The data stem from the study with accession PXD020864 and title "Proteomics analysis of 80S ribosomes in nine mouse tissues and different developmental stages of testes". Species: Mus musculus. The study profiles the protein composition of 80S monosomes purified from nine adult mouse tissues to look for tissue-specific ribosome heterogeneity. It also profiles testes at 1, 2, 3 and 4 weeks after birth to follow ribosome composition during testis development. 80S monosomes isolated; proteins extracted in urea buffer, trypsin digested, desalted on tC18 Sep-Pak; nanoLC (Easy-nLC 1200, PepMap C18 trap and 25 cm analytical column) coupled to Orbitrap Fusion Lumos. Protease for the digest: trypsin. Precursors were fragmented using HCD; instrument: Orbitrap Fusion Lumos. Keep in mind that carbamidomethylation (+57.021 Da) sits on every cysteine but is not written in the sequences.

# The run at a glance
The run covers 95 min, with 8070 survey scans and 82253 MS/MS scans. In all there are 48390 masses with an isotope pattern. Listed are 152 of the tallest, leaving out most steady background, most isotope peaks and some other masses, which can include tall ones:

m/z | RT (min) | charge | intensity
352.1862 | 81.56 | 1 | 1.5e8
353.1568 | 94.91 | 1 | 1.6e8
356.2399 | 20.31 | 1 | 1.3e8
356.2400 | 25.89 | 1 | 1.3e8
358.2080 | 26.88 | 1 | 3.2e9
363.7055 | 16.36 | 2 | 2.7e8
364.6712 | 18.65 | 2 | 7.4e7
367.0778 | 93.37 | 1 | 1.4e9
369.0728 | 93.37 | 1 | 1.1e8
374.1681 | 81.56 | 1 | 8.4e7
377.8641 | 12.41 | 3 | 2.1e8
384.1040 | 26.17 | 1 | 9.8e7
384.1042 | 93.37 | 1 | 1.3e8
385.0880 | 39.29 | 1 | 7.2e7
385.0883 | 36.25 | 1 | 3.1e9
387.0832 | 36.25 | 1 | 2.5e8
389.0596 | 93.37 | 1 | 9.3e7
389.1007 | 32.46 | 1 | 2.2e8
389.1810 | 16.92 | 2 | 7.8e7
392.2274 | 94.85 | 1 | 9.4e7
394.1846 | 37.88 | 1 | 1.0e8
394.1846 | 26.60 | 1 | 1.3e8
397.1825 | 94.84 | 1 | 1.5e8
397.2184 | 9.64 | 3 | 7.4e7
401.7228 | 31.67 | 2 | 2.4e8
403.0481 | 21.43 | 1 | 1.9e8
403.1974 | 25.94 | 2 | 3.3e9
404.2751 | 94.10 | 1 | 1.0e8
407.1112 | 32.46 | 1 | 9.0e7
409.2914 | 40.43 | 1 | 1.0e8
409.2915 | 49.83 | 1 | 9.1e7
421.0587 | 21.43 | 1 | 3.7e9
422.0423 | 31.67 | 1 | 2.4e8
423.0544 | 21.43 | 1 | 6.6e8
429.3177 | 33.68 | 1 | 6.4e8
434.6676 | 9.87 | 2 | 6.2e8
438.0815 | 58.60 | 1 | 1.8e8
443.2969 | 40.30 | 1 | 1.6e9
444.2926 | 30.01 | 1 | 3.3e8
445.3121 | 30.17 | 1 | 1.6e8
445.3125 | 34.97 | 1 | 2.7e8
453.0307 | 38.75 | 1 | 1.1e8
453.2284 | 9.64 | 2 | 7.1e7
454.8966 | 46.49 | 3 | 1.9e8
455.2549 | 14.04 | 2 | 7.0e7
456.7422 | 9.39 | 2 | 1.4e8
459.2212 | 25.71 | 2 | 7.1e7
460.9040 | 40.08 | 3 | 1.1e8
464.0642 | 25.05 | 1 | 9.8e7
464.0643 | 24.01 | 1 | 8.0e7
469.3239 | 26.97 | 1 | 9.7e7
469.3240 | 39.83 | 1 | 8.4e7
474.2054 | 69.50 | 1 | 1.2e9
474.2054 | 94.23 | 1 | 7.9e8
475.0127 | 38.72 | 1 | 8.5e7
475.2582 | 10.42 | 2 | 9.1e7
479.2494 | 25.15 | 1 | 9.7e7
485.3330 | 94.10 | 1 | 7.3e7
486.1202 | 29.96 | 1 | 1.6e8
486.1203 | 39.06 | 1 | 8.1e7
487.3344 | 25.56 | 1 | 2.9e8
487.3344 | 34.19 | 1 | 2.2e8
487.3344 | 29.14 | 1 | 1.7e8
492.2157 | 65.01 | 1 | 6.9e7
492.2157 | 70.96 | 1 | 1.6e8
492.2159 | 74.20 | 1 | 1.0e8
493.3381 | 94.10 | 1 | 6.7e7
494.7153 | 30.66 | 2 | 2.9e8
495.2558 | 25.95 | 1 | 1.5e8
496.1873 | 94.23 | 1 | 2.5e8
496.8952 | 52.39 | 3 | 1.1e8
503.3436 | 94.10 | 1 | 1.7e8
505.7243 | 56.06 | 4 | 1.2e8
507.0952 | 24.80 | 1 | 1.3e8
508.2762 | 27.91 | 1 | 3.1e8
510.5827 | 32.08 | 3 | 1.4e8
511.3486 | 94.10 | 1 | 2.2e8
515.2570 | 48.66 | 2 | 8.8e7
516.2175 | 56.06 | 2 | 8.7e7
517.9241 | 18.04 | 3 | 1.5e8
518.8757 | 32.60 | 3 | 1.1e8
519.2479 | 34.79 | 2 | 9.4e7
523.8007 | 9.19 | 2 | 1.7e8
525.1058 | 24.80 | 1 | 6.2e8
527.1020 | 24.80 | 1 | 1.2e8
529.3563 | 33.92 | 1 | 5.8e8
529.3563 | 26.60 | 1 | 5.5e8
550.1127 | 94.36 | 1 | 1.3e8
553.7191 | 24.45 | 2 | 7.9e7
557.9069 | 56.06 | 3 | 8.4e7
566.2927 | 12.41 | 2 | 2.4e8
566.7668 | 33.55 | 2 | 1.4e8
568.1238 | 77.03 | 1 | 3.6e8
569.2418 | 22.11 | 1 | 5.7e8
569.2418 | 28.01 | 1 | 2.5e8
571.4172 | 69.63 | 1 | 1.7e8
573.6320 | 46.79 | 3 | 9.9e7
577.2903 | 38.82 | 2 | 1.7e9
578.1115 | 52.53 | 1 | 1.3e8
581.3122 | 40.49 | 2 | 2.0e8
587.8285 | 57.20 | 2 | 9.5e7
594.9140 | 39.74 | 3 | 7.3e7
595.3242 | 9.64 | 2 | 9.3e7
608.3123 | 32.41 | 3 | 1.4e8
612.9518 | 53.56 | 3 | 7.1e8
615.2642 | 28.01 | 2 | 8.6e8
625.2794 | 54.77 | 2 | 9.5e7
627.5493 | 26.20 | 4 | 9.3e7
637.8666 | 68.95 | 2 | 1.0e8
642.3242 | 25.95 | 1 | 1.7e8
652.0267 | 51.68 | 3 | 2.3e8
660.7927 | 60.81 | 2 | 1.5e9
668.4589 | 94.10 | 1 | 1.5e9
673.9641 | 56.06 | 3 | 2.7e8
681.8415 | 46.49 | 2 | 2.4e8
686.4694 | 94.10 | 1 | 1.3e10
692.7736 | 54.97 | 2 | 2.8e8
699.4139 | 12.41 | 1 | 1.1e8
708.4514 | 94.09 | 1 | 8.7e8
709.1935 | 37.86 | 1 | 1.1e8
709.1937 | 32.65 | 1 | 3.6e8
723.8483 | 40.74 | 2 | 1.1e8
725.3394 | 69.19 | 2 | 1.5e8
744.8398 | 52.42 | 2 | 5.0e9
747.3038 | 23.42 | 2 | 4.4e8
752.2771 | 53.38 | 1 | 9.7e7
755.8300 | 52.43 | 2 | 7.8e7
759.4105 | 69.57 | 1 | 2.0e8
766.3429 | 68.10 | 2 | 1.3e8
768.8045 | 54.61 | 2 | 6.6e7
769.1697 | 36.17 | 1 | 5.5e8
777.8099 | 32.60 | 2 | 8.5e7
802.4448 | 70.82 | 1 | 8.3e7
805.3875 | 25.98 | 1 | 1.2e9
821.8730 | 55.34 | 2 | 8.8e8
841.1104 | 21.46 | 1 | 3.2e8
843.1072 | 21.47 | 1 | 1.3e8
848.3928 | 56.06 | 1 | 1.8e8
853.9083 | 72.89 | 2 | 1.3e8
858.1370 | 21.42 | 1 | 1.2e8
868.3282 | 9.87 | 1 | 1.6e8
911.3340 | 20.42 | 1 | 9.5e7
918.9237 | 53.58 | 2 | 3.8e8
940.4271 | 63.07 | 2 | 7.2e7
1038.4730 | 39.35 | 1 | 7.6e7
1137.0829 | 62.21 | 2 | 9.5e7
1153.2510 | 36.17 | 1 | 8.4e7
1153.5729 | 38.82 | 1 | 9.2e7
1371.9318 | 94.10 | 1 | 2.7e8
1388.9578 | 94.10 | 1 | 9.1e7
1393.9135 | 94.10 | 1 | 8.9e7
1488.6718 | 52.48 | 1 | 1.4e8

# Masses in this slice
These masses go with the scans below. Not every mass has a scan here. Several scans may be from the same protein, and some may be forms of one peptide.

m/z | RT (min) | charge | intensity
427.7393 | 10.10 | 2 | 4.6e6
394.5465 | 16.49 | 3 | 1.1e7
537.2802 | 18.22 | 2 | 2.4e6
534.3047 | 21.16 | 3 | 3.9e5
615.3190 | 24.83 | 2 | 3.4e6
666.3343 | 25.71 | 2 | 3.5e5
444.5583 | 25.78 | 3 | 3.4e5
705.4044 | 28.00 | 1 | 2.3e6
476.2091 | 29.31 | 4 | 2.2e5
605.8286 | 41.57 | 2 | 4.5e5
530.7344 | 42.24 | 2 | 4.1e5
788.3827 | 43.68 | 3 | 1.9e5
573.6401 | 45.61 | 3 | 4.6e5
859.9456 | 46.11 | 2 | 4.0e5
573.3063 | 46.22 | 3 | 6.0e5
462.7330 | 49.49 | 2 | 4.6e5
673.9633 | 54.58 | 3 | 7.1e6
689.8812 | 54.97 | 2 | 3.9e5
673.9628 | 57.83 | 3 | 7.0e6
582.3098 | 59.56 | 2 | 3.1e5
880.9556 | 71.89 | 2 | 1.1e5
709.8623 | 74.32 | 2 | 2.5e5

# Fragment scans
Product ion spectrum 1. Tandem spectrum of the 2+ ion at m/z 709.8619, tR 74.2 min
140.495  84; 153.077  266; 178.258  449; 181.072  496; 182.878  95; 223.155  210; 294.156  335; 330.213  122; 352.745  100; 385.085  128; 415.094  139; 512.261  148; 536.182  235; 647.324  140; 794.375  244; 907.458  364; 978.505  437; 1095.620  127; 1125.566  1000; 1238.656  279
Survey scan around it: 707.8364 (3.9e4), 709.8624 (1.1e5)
Annotation: 153.077 is a1; 181.072 is b1; 294.156 is b2; 512.261 is b4; 794.375 is y6; 907.458 is y7; 978.505 is y8; 1125.566 is y9; 1238.656 is y10
Best match: (carb)-HIFALFNTEQR
Probability: 0.90
From: Dynamin-1 (Dnm1, P39053)

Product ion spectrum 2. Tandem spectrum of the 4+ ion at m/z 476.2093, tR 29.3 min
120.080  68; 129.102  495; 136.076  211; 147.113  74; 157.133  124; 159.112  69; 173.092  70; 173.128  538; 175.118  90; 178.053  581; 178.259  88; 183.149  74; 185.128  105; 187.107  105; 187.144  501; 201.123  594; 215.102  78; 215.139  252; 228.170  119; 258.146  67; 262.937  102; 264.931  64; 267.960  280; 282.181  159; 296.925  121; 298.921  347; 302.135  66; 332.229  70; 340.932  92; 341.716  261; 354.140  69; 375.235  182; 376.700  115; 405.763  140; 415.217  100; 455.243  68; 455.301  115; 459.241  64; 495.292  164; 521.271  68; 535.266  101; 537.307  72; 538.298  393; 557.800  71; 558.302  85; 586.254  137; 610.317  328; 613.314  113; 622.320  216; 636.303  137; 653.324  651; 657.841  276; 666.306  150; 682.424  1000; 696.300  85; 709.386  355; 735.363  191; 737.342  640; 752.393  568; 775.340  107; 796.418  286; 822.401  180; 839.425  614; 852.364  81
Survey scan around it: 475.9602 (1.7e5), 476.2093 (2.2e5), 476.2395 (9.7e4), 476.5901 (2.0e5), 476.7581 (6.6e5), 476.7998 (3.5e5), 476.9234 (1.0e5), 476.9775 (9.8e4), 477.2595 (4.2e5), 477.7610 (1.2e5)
Annotation: nothing assigned
Best match: unassigned

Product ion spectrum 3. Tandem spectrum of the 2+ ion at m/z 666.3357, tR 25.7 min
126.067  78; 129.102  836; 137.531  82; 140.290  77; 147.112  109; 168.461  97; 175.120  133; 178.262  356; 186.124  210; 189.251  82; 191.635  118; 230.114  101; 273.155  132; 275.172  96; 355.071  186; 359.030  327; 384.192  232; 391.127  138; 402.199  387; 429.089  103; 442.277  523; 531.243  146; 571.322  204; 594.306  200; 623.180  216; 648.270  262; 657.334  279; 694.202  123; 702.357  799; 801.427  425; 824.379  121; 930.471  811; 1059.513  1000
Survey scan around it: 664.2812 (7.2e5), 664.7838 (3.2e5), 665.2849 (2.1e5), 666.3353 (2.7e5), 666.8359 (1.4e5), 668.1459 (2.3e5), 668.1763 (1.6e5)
Annotation: 175.120 is y1; 186.124 is int. GK; 273.155 is b3; 384.192 is b4-18; 402.199 is b4; 442.277 is y4; 531.243 is b5; 571.322 is y5; 594.306 is y10^2; 657.334 is precursor-18^2; 702.357 is y6; 801.427 is y7; 930.471 is y8; 1059.513 is y9
Best match: SGKEEVMEGPLR
Probability: 0.99
From: Intercellular adhesion molecule 5 (Icam5, Q60625)

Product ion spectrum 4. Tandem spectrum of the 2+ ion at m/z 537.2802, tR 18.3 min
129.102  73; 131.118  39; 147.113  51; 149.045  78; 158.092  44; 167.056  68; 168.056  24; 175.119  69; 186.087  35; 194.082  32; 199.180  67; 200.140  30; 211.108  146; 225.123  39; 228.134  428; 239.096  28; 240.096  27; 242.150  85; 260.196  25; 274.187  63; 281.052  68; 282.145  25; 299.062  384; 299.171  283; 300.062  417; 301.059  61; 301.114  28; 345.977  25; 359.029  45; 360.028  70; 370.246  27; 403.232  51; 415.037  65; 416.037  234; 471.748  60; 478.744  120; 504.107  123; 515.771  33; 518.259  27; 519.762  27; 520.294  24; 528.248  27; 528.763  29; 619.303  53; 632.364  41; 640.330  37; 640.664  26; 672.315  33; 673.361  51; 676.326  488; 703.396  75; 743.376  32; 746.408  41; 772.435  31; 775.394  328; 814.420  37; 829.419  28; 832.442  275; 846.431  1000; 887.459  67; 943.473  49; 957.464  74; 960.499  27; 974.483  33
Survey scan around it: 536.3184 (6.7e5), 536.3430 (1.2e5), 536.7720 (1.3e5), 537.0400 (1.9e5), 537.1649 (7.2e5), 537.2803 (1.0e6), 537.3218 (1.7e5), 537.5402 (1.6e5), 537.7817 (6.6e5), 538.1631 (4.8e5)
Annotation: 158.092 is y1-17; 175.119 is y1; 200.140 is a2; 211.108 is b2-17; 228.134 is b2; 274.187 is y2; 282.145 is b3-17; 299.171 is b3; 403.232 is y3; 478.744 is y9-18^2; 518.259 is y4; 619.303 is y5; 676.326 is y6; 775.394 is y7; 846.431 is y8; 957.464 is y9-17; 974.483 is y9
Best match: VQAVGTDEVR
Probability: 0.99
From: BTB/POZ domain-containing protein 17 (Btbd17, Q9DB72)
Probably co-isolated: IQEAGTEVVK (2+, m/z 537.29): 147.113 is y1; 242.150 is b2; 632.364 is y6; 703.396 is y7; 832.442 is y8; 960.499 is y9

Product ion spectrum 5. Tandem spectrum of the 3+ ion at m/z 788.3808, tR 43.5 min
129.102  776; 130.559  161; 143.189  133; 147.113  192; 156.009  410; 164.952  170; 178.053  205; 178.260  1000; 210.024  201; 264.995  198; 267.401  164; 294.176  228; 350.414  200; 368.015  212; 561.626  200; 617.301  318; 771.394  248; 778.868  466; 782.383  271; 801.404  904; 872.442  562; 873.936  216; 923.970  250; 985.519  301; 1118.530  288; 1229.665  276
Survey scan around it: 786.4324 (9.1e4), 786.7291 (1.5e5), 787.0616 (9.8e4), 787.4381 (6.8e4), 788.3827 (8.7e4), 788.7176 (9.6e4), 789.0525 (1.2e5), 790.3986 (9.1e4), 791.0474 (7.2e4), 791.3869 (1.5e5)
Annotation: 129.102 is y1-18; 147.113 is y1; 617.301 is b5; 782.383 is precursor-18^3; 801.404 is y7; 872.442 is y8; 873.936 is y16^2; 985.519 is y9; 1229.665 is y11
Best match: KMEEVCGGDKPFLAPNDLQSK
Probability: 0.90
From: Atlastin-1 (Atl1, Q8BH66)

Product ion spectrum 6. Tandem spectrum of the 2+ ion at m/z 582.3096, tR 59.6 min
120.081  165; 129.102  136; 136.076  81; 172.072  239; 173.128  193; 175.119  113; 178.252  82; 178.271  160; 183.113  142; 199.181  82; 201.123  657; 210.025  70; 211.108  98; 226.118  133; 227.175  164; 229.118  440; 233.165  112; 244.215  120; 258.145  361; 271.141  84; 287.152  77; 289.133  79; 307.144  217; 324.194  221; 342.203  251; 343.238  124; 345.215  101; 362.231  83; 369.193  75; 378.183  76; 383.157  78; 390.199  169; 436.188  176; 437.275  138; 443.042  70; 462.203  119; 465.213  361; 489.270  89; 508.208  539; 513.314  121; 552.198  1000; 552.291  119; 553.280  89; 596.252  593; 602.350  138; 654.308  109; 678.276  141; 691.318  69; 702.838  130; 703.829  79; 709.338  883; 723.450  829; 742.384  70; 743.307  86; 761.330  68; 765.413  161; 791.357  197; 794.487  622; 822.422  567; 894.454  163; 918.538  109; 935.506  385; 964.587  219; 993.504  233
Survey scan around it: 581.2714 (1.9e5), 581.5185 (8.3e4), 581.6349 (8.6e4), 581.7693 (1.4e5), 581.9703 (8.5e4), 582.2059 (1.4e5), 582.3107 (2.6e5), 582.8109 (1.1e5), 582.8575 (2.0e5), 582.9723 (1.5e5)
Annotation: 129.102 is y1-18; 201.123 is a2; 211.108 is b2-18; 229.118 is b2; 289.133 is y2-18; 307.144 is y2; 324.194 is b3-18; 342.203 is b3; 378.183 is y3; 437.275 is b4-18; 465.213 is y4; 596.252 is y5; 709.338 is y6; 822.422 is y7; 935.506 is y8
Best match: EVLLLMSACK
Probability: 0.99
From: Synaptoporin (Synpr, Q8BGN8)
Probably co-isolated: SLGIAPLPLQR (2+, m/z 582.86): 175.119 is y1; 258.145 is b3; 513.314 is y4; 723.450 is y6; 794.487 is y7

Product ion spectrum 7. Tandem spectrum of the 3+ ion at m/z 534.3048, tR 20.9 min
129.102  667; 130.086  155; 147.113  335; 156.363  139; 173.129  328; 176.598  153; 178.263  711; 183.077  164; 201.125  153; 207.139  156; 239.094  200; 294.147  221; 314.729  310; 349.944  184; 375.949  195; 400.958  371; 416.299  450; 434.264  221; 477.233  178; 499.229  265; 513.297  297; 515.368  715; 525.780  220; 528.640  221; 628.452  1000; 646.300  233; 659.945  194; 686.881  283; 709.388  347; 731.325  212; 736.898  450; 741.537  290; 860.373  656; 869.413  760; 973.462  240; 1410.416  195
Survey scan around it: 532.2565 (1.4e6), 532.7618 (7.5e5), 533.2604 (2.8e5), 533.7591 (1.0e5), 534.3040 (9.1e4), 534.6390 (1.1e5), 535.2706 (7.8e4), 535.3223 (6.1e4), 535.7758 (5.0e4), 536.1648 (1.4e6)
Annotation: 129.102 is y1-18; 130.086 is y1-17; 147.113 is y1; 314.729 is y5^2; 416.299 is y3; 515.368 is y4; 628.452 is y5; 741.537 is y6; 860.373 is b8; 973.462 is b9
Best match: KTSGNQDEILVIRK
Probability: 0.99
From: Dynamin-1 (Dnm1, P39053)

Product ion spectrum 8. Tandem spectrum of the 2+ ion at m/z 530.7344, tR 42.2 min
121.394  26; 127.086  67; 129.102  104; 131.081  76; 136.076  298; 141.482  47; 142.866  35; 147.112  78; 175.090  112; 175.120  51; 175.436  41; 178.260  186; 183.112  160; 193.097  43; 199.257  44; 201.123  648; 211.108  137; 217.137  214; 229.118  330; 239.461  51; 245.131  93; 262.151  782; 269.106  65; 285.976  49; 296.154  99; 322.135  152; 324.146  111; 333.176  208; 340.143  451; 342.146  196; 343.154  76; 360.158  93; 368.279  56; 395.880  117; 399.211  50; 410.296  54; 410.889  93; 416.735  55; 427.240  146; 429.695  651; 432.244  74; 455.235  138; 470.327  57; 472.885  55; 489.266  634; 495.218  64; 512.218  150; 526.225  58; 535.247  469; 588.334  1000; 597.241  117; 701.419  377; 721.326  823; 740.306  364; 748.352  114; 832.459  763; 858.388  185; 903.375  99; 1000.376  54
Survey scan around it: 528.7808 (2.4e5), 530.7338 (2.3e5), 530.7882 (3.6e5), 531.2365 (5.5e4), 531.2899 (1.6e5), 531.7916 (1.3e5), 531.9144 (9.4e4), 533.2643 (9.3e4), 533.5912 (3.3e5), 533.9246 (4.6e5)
Annotation: 175.090 is a2; 175.120 is y1; 262.151 is y2; 322.135 is b3-18; 340.143 is b3; 360.158 is y3-17; 429.695 is y7^2; 495.218 is y8^2; 526.225 is b4; 535.247 is y5; 721.326 is y6; 858.388 is y7
Best match: AMHWGTDSR
Probability: 0.99
From: Guanine nucleotide-binding protein G(I)/G(S)/G(T) subunit beta-2 (Gnb2, P62880) (or a close relative)

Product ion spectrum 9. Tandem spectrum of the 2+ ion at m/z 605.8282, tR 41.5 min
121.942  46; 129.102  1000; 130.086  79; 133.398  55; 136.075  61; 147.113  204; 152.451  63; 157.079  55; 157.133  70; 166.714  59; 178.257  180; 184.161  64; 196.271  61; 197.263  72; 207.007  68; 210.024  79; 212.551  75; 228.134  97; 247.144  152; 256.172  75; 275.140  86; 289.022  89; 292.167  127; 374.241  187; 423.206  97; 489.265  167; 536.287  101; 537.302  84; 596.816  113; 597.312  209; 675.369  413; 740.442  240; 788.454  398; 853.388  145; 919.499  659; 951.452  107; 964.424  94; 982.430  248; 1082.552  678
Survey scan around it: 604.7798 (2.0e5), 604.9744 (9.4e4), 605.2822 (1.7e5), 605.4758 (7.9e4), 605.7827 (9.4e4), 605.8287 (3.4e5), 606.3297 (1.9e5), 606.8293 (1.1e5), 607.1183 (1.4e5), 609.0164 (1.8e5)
Annotation: 129.102 is y1-18; 130.086 is y1-17; 136.075 is imm Y; 147.113 is y1; 228.134 is int. NL; 275.140 is b2-17; 292.167 is b2; 374.241 is y3; 423.206 is b3; 489.265 is y4; 536.287 is b4; 596.816 is precursor-18^2; 597.312 is precursor-17^2; 675.369 is y6; 788.454 is y7; 919.499 is y8; 951.452 is b8; 1082.552 is y9
Best match: KYMLSVDNLK
Probability: 0.99
From: Dynamin-1 (Dnm1, P39053)

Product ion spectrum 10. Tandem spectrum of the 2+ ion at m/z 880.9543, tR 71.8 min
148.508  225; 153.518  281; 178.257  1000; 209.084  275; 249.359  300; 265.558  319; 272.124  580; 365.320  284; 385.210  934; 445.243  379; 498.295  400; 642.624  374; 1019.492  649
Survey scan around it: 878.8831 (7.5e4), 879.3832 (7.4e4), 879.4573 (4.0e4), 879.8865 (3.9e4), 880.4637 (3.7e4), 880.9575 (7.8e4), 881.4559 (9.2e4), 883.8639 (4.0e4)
Annotation: 272.124 is b2; 385.210 is b3; 445.243 is y4; 498.295 is b4; 1019.492 is y9
Best match: (carb)-EVLLLMSACKQPSNK
Probability: 0.40
From: Synaptoporin (Synpr, Q8BGN8), if the peptide is right

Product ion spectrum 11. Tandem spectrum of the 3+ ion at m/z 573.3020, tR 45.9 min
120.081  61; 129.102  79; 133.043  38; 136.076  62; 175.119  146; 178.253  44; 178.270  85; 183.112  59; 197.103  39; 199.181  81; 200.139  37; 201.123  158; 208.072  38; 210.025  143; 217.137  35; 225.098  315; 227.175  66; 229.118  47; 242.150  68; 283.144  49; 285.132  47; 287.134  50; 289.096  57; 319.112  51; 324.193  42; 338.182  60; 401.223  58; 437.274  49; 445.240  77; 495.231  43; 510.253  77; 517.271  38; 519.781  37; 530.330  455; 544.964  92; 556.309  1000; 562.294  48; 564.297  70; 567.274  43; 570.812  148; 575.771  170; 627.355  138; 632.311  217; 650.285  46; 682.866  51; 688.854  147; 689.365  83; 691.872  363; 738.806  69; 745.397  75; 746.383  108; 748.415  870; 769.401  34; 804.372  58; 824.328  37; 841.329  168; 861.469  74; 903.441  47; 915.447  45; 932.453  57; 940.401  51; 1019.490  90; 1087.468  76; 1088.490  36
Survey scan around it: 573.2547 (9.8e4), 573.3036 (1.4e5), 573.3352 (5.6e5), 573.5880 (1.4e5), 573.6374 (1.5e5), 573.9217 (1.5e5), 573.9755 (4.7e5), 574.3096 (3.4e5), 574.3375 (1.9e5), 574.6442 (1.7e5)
Compared with scan 6, the neutral mass is about 554.28 Da heavier. Recurring here: that scan's b2. Moved by the same mass: that scan's y3 to 932.453 (y8 here), y4 to 1019.490 (y9 here).
Annotation: 129.102 is y1-18; 133.043 is imm C(cam); 201.123 is a2; 229.118 is b2; 324.193 is b3-18; 437.274 is b4-18; 445.240 is y4; 510.253 is y9^2; 564.297 is b10-18^2; 575.771 is y10^2; 632.311 is y11^2; 688.854 is y12^2; 745.397 is y13^2; 932.453 is y8; 1019.490 is y9
Best match: EVLLLMSACKQPSNK
Probability: 0.99
From: Synaptoporin (Synpr, Q8BGN8)

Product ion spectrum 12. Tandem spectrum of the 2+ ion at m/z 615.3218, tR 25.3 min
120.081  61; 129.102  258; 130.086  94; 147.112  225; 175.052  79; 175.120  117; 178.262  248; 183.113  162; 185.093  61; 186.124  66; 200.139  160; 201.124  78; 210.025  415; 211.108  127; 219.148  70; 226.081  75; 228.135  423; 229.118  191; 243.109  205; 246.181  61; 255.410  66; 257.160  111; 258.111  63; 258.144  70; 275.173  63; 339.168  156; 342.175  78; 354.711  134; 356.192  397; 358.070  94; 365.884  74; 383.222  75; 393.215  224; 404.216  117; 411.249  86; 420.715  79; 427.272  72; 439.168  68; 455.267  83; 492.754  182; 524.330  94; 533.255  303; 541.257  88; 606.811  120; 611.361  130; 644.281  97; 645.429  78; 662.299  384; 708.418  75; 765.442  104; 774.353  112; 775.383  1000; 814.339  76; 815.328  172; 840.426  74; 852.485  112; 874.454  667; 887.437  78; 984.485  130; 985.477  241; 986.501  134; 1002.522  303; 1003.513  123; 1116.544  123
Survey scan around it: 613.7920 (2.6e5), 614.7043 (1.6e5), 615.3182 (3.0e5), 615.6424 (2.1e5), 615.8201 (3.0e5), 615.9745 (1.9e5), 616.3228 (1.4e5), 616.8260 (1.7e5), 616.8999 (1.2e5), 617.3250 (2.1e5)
Annotation: 129.102 is y1-18; 130.086 is y1-17; 147.112 is y1; 200.139 is a2; 211.108 is b2-17; 228.135 is b2; 243.109 is int. NQ; 257.160 is y2-18; 258.111 is int. EQ; 258.144 is y2-17; 275.173 is y2; 339.168 is b3-17; 342.175 is int. NQV; 356.192 is b3; 404.216 is y3; 455.267 is b4; 492.754 is y8-18^2; 533.255 is y4; 606.811 is precursor-17^2; 644.281 is y5-18; 662.299 is y5; 775.383 is y6; 874.454 is y7; 984.485 is y8-18; 985.477 is y8-17; 1002.522 is y8; 1116.544 is y9
Best match: LNQVLEEEQK
Probability: 0.99
From: Ubiquinone biosynthesis protein COQ9, mitochondrial (Coq9, Q8K1Z0)

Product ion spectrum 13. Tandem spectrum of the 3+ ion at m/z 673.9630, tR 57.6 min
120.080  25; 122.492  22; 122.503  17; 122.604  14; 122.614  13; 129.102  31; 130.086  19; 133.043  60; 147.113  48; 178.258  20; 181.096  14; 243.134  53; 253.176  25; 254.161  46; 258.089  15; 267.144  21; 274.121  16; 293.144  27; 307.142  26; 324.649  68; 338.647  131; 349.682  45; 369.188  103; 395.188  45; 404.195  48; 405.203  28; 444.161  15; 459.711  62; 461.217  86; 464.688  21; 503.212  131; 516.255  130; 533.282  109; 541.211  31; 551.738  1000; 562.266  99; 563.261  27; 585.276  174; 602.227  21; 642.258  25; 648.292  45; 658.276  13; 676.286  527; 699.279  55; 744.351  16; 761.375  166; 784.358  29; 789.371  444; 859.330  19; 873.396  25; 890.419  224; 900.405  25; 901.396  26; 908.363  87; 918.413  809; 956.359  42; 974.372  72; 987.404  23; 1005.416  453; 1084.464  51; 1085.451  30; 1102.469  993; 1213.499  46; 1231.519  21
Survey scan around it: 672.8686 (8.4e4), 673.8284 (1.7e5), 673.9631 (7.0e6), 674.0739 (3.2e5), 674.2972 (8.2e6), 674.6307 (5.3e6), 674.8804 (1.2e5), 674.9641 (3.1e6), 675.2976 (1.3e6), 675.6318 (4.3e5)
Annotation: 129.102 is y1-18; 130.086 is y1-17; 133.043 is imm C(cam); 147.113 is y1; 307.142 is y2; 395.188 is y6-18^2; 404.195 is y6^2; 459.711 is y7-18^2; 789.371 is y6-18; 918.413 is y7-18; 1084.464 is b9; 1213.499 is b10
Best match: GLM(ox)CPDHKEEVTHYCK
Probability: 0.90
From: Tripartite motif-containing protein 46 (Trim46, Q7TNM2)

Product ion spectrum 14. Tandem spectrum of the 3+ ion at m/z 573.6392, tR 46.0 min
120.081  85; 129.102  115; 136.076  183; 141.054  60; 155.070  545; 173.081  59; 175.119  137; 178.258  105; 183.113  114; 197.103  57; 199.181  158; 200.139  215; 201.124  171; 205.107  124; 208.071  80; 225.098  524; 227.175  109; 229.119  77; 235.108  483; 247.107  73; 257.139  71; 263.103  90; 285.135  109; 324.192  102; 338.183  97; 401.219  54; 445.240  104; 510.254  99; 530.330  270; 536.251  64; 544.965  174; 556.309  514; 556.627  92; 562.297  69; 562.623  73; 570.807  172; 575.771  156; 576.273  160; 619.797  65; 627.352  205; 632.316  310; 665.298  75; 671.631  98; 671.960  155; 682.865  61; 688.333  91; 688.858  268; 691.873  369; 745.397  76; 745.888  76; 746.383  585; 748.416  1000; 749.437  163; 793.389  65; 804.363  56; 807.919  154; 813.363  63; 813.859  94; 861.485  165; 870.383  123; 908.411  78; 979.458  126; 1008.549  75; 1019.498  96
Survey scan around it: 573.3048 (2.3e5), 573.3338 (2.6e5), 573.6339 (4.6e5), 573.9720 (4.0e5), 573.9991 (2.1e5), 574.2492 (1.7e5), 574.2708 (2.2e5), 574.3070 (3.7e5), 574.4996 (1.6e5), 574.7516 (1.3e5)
Annotation: 129.102 is y1-18; 201.124 is a2; 229.119 is b2; 324.192 is b3-18; 445.240 is y4; 510.254 is y9^2; 575.771 is y10^2; 576.273 is y10^2 isotope; 632.316 is y11^2; 688.858 is y12^2; 745.397 is y13^2; 1019.498 is y9
Best match: EVLLLMSACKQPSNK at M+1
Probability: 0.80
From: Synaptoporin (Synpr, Q8BGN8), if the peptide is right

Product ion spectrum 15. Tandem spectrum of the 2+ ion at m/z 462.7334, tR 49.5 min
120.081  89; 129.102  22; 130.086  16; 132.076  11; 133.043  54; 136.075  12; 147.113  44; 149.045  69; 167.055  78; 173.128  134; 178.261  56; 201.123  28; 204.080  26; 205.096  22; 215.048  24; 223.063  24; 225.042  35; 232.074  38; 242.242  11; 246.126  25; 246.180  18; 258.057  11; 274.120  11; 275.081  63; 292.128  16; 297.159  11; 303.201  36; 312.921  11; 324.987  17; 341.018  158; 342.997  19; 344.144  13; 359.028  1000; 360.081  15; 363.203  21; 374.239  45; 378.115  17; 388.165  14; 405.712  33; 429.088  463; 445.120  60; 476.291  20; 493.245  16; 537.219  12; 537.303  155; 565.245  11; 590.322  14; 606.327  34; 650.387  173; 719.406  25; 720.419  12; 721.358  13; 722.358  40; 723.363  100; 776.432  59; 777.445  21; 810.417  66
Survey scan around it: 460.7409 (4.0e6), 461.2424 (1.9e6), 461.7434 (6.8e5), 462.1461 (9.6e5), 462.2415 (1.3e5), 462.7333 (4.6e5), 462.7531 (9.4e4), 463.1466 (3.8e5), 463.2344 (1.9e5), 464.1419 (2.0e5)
Annotation: 129.102 is y1-18; 130.086 is y1-17; 133.043 is a1; 136.075 is imm Y; 147.113 is y1; 258.057 is b2-17; 275.081 is b2; 388.165 is b3; 537.303 is y4; 650.387 is y5
Best match: CNLLYNK
Probability: 0.65
From: Serine protease 27 (Prss27, Q8BJR6), if the peptide is right

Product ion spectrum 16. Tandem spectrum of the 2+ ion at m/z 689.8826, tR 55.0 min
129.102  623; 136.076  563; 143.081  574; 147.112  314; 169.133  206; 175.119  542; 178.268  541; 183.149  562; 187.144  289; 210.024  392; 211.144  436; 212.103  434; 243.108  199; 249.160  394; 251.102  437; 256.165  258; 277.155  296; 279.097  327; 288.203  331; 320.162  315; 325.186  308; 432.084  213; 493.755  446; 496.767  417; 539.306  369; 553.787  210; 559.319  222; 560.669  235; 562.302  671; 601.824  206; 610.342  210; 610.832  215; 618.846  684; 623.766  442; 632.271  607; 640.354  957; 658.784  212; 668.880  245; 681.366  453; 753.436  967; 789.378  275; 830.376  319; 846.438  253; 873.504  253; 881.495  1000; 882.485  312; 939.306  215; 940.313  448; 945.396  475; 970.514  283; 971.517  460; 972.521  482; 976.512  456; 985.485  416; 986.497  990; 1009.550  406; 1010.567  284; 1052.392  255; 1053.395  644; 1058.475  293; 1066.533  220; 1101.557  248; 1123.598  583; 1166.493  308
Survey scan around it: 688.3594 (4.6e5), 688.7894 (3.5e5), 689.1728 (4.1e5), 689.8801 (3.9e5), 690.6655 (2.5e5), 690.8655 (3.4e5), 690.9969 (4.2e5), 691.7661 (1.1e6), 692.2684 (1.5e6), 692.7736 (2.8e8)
Annotation: 143.081 is b1; 175.119 is y1; 256.165 is b2; 288.203 is y2; 496.767 is y8-17^2; 539.306 is y4; 553.787 is y9-17^2; 562.302 is y9^2; 618.846 is y10^2; 640.354 is y5; 681.366 is precursor-17^2; 753.436 is y6; 881.495 is y7; 1009.550 is y8; 1123.598 is y9
Best match: (carb)-VLNQQLTNHIR
Probability: 0.85
From: Dynamin-1 (Dnm1, P39053) (or a close relative)

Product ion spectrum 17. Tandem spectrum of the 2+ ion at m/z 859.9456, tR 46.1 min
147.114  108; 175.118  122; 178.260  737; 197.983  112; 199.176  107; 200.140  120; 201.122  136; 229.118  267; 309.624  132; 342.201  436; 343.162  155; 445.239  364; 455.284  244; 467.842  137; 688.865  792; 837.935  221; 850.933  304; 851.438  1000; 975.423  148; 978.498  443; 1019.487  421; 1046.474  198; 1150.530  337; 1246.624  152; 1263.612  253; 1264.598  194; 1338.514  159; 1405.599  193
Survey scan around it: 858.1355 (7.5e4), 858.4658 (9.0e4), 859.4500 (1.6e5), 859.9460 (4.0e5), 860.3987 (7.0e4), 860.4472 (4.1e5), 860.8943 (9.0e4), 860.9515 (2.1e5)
Annotation: 147.114 is y1; 201.122 is a2; 229.118 is b2; 342.201 is b3; 445.239 is y4; 455.284 is b4; 850.933 is precursor-17^2; 851.438 is precursor-17^2 isotope; 1019.487 is y9; 1150.530 is y10; 1263.612 is y11
Best match: EVLLLMSACKQPSNK at M+1
Probability: 0.90
From: Synaptoporin (Synpr, Q8BGN8)

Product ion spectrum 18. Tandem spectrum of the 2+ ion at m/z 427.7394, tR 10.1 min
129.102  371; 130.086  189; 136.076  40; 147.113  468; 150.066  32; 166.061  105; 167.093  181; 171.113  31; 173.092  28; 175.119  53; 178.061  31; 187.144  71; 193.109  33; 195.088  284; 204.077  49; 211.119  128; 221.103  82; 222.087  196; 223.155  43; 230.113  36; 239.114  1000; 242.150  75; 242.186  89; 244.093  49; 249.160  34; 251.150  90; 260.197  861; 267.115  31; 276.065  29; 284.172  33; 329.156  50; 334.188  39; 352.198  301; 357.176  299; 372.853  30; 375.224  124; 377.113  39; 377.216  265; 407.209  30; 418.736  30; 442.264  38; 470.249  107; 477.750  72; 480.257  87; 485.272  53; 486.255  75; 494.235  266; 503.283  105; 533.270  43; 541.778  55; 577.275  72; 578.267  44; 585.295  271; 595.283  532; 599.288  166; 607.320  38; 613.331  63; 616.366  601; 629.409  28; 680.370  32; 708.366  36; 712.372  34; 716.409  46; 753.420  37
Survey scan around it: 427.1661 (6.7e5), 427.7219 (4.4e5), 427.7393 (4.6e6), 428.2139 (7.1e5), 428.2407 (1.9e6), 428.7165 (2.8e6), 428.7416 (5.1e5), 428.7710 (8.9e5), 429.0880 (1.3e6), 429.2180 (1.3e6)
Annotation: 129.102 is y1-18; 130.086 is y1-17; 147.113 is y1; 211.119 is a2; 221.103 is b2-18; 223.155 is int. HL-28; 239.114 is b2; 242.150 is int. LQ; 242.186 is y2-18; 244.093 is int. QD; 251.150 is int. HL; 260.197 is y2; 334.188 is b3-18; 352.198 is b3; 357.176 is int. LQD; 375.224 is y3; 377.216 is y6^2; 418.736 is precursor-18^2; 480.257 is b4; 485.272 is y4-18; 486.255 is y4-17; 494.235 is int. HLQD; 503.283 is y4; 577.275 is b5-18; 595.283 is b5; 616.366 is y5; 680.370 is a6; 708.366 is b6; 753.420 is y6
Best match: THLQDLK
Probability: 0.99
From: Neuronal-specific septin-3 (Septin3, Q9Z1S5) (or a close relative)

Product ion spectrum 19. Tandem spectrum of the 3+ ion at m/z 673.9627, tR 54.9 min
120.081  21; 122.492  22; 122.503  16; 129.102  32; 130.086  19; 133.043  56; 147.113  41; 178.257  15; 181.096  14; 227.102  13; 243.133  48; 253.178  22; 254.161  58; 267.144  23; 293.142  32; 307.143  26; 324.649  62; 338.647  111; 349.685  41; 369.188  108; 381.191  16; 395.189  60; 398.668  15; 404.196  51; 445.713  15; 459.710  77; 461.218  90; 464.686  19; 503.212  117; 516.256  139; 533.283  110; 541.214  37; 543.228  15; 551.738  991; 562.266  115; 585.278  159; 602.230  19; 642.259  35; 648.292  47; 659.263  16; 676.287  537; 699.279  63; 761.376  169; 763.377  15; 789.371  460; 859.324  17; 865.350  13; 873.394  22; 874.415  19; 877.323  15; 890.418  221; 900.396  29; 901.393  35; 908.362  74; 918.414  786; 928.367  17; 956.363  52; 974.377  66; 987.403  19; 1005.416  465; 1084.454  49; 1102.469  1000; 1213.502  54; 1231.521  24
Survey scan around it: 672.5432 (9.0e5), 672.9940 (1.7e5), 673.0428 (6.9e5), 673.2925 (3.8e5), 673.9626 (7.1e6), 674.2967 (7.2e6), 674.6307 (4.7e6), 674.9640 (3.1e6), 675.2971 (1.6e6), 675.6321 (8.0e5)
Same precursor as scan 13, but 3 min earlier. The peaks in common include scan 13's b9, b10, y1, y2 and y6^2.
Annotation: 129.102 is y1-18; 130.086 is y1-17; 133.043 is imm C(cam); 147.113 is y1; 307.143 is y2; 381.191 is int. DHK; 395.189 is y6-18^2; 404.196 is y6^2; 459.710 is y7-18^2; 789.371 is y6-18; 918.414 is y7-18; 1084.454 is b9; 1213.502 is b10
Best match: GLM(ox)CPDHKEEVTHYCK
Probability: 0.90
From: Tripartite motif-containing protein 46 (Trim46, Q7TNM2)

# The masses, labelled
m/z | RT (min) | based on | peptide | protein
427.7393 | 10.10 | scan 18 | THLQDLK | Septin3 (or a close relative)
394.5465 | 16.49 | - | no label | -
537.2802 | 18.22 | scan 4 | VQAVGTDEVR | Btbd17
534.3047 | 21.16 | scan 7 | KTSGNQDEILVIRK | Dnm1
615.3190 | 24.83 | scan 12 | LNQVLEEEQK | Coq9
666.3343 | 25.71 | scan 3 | SGKEEVMEGPLR | Icam5
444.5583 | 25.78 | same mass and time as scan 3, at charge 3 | SGKEEVMEGPLR | Icam5
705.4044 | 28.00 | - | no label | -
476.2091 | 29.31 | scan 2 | no label | -
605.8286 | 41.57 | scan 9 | KYMLSVDNLK | Dnm1
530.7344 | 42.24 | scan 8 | AMHWGTDSR | Gnb2 (or a close relative)
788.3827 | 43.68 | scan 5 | KMEEVCGGDKPFLAPNDLQSK | Atl1
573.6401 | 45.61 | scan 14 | EVLLLMSACKQPSNK at M+1 (uncertain) | Synpr, if the peptide is right
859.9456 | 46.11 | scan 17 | EVLLLMSACKQPSNK at M+1 | Synpr
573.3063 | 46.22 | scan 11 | EVLLLMSACKQPSNK | Synpr
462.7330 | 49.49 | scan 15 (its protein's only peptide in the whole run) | CNLLYNK (uncertain) | Prss27, if the peptide is right (rests on one peptide)
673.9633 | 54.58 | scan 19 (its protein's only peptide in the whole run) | GLM(ox)CPDHKEEVTHYCK | Trim46 (rests on one peptide)
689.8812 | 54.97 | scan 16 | (carb)-VLNQQLTNHIR | Dnm1 (or a close relative)
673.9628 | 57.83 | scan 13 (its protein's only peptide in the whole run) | GLM(ox)CPDHKEEVTHYCK | Trim46 (rests on one peptide)
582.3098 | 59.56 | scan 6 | EVLLLMSACK | Synpr
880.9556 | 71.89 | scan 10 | (carb)-EVLLLMSACKQPSNK (only a guess) | Synpr, if the peptide is right
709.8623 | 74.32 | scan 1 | (carb)-HIFALFNTEQR | Dnm1

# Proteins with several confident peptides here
- Scans 1, 7, 9 and 16: 4 peptides of Dynamin-1 (Dnm1, P39053). These scans cover residues 280-290, 510-523, 562-571 and 584-594 of its 867 residues. 1 of the peptides could also come from a close relative.
- Scans 6, 11 and 17: 2 peptides of Synaptoporin (Synpr, Q8BGN8). These scans cover residues 150-164 of its 265 residues. Scans 10 and 14 may belong here too.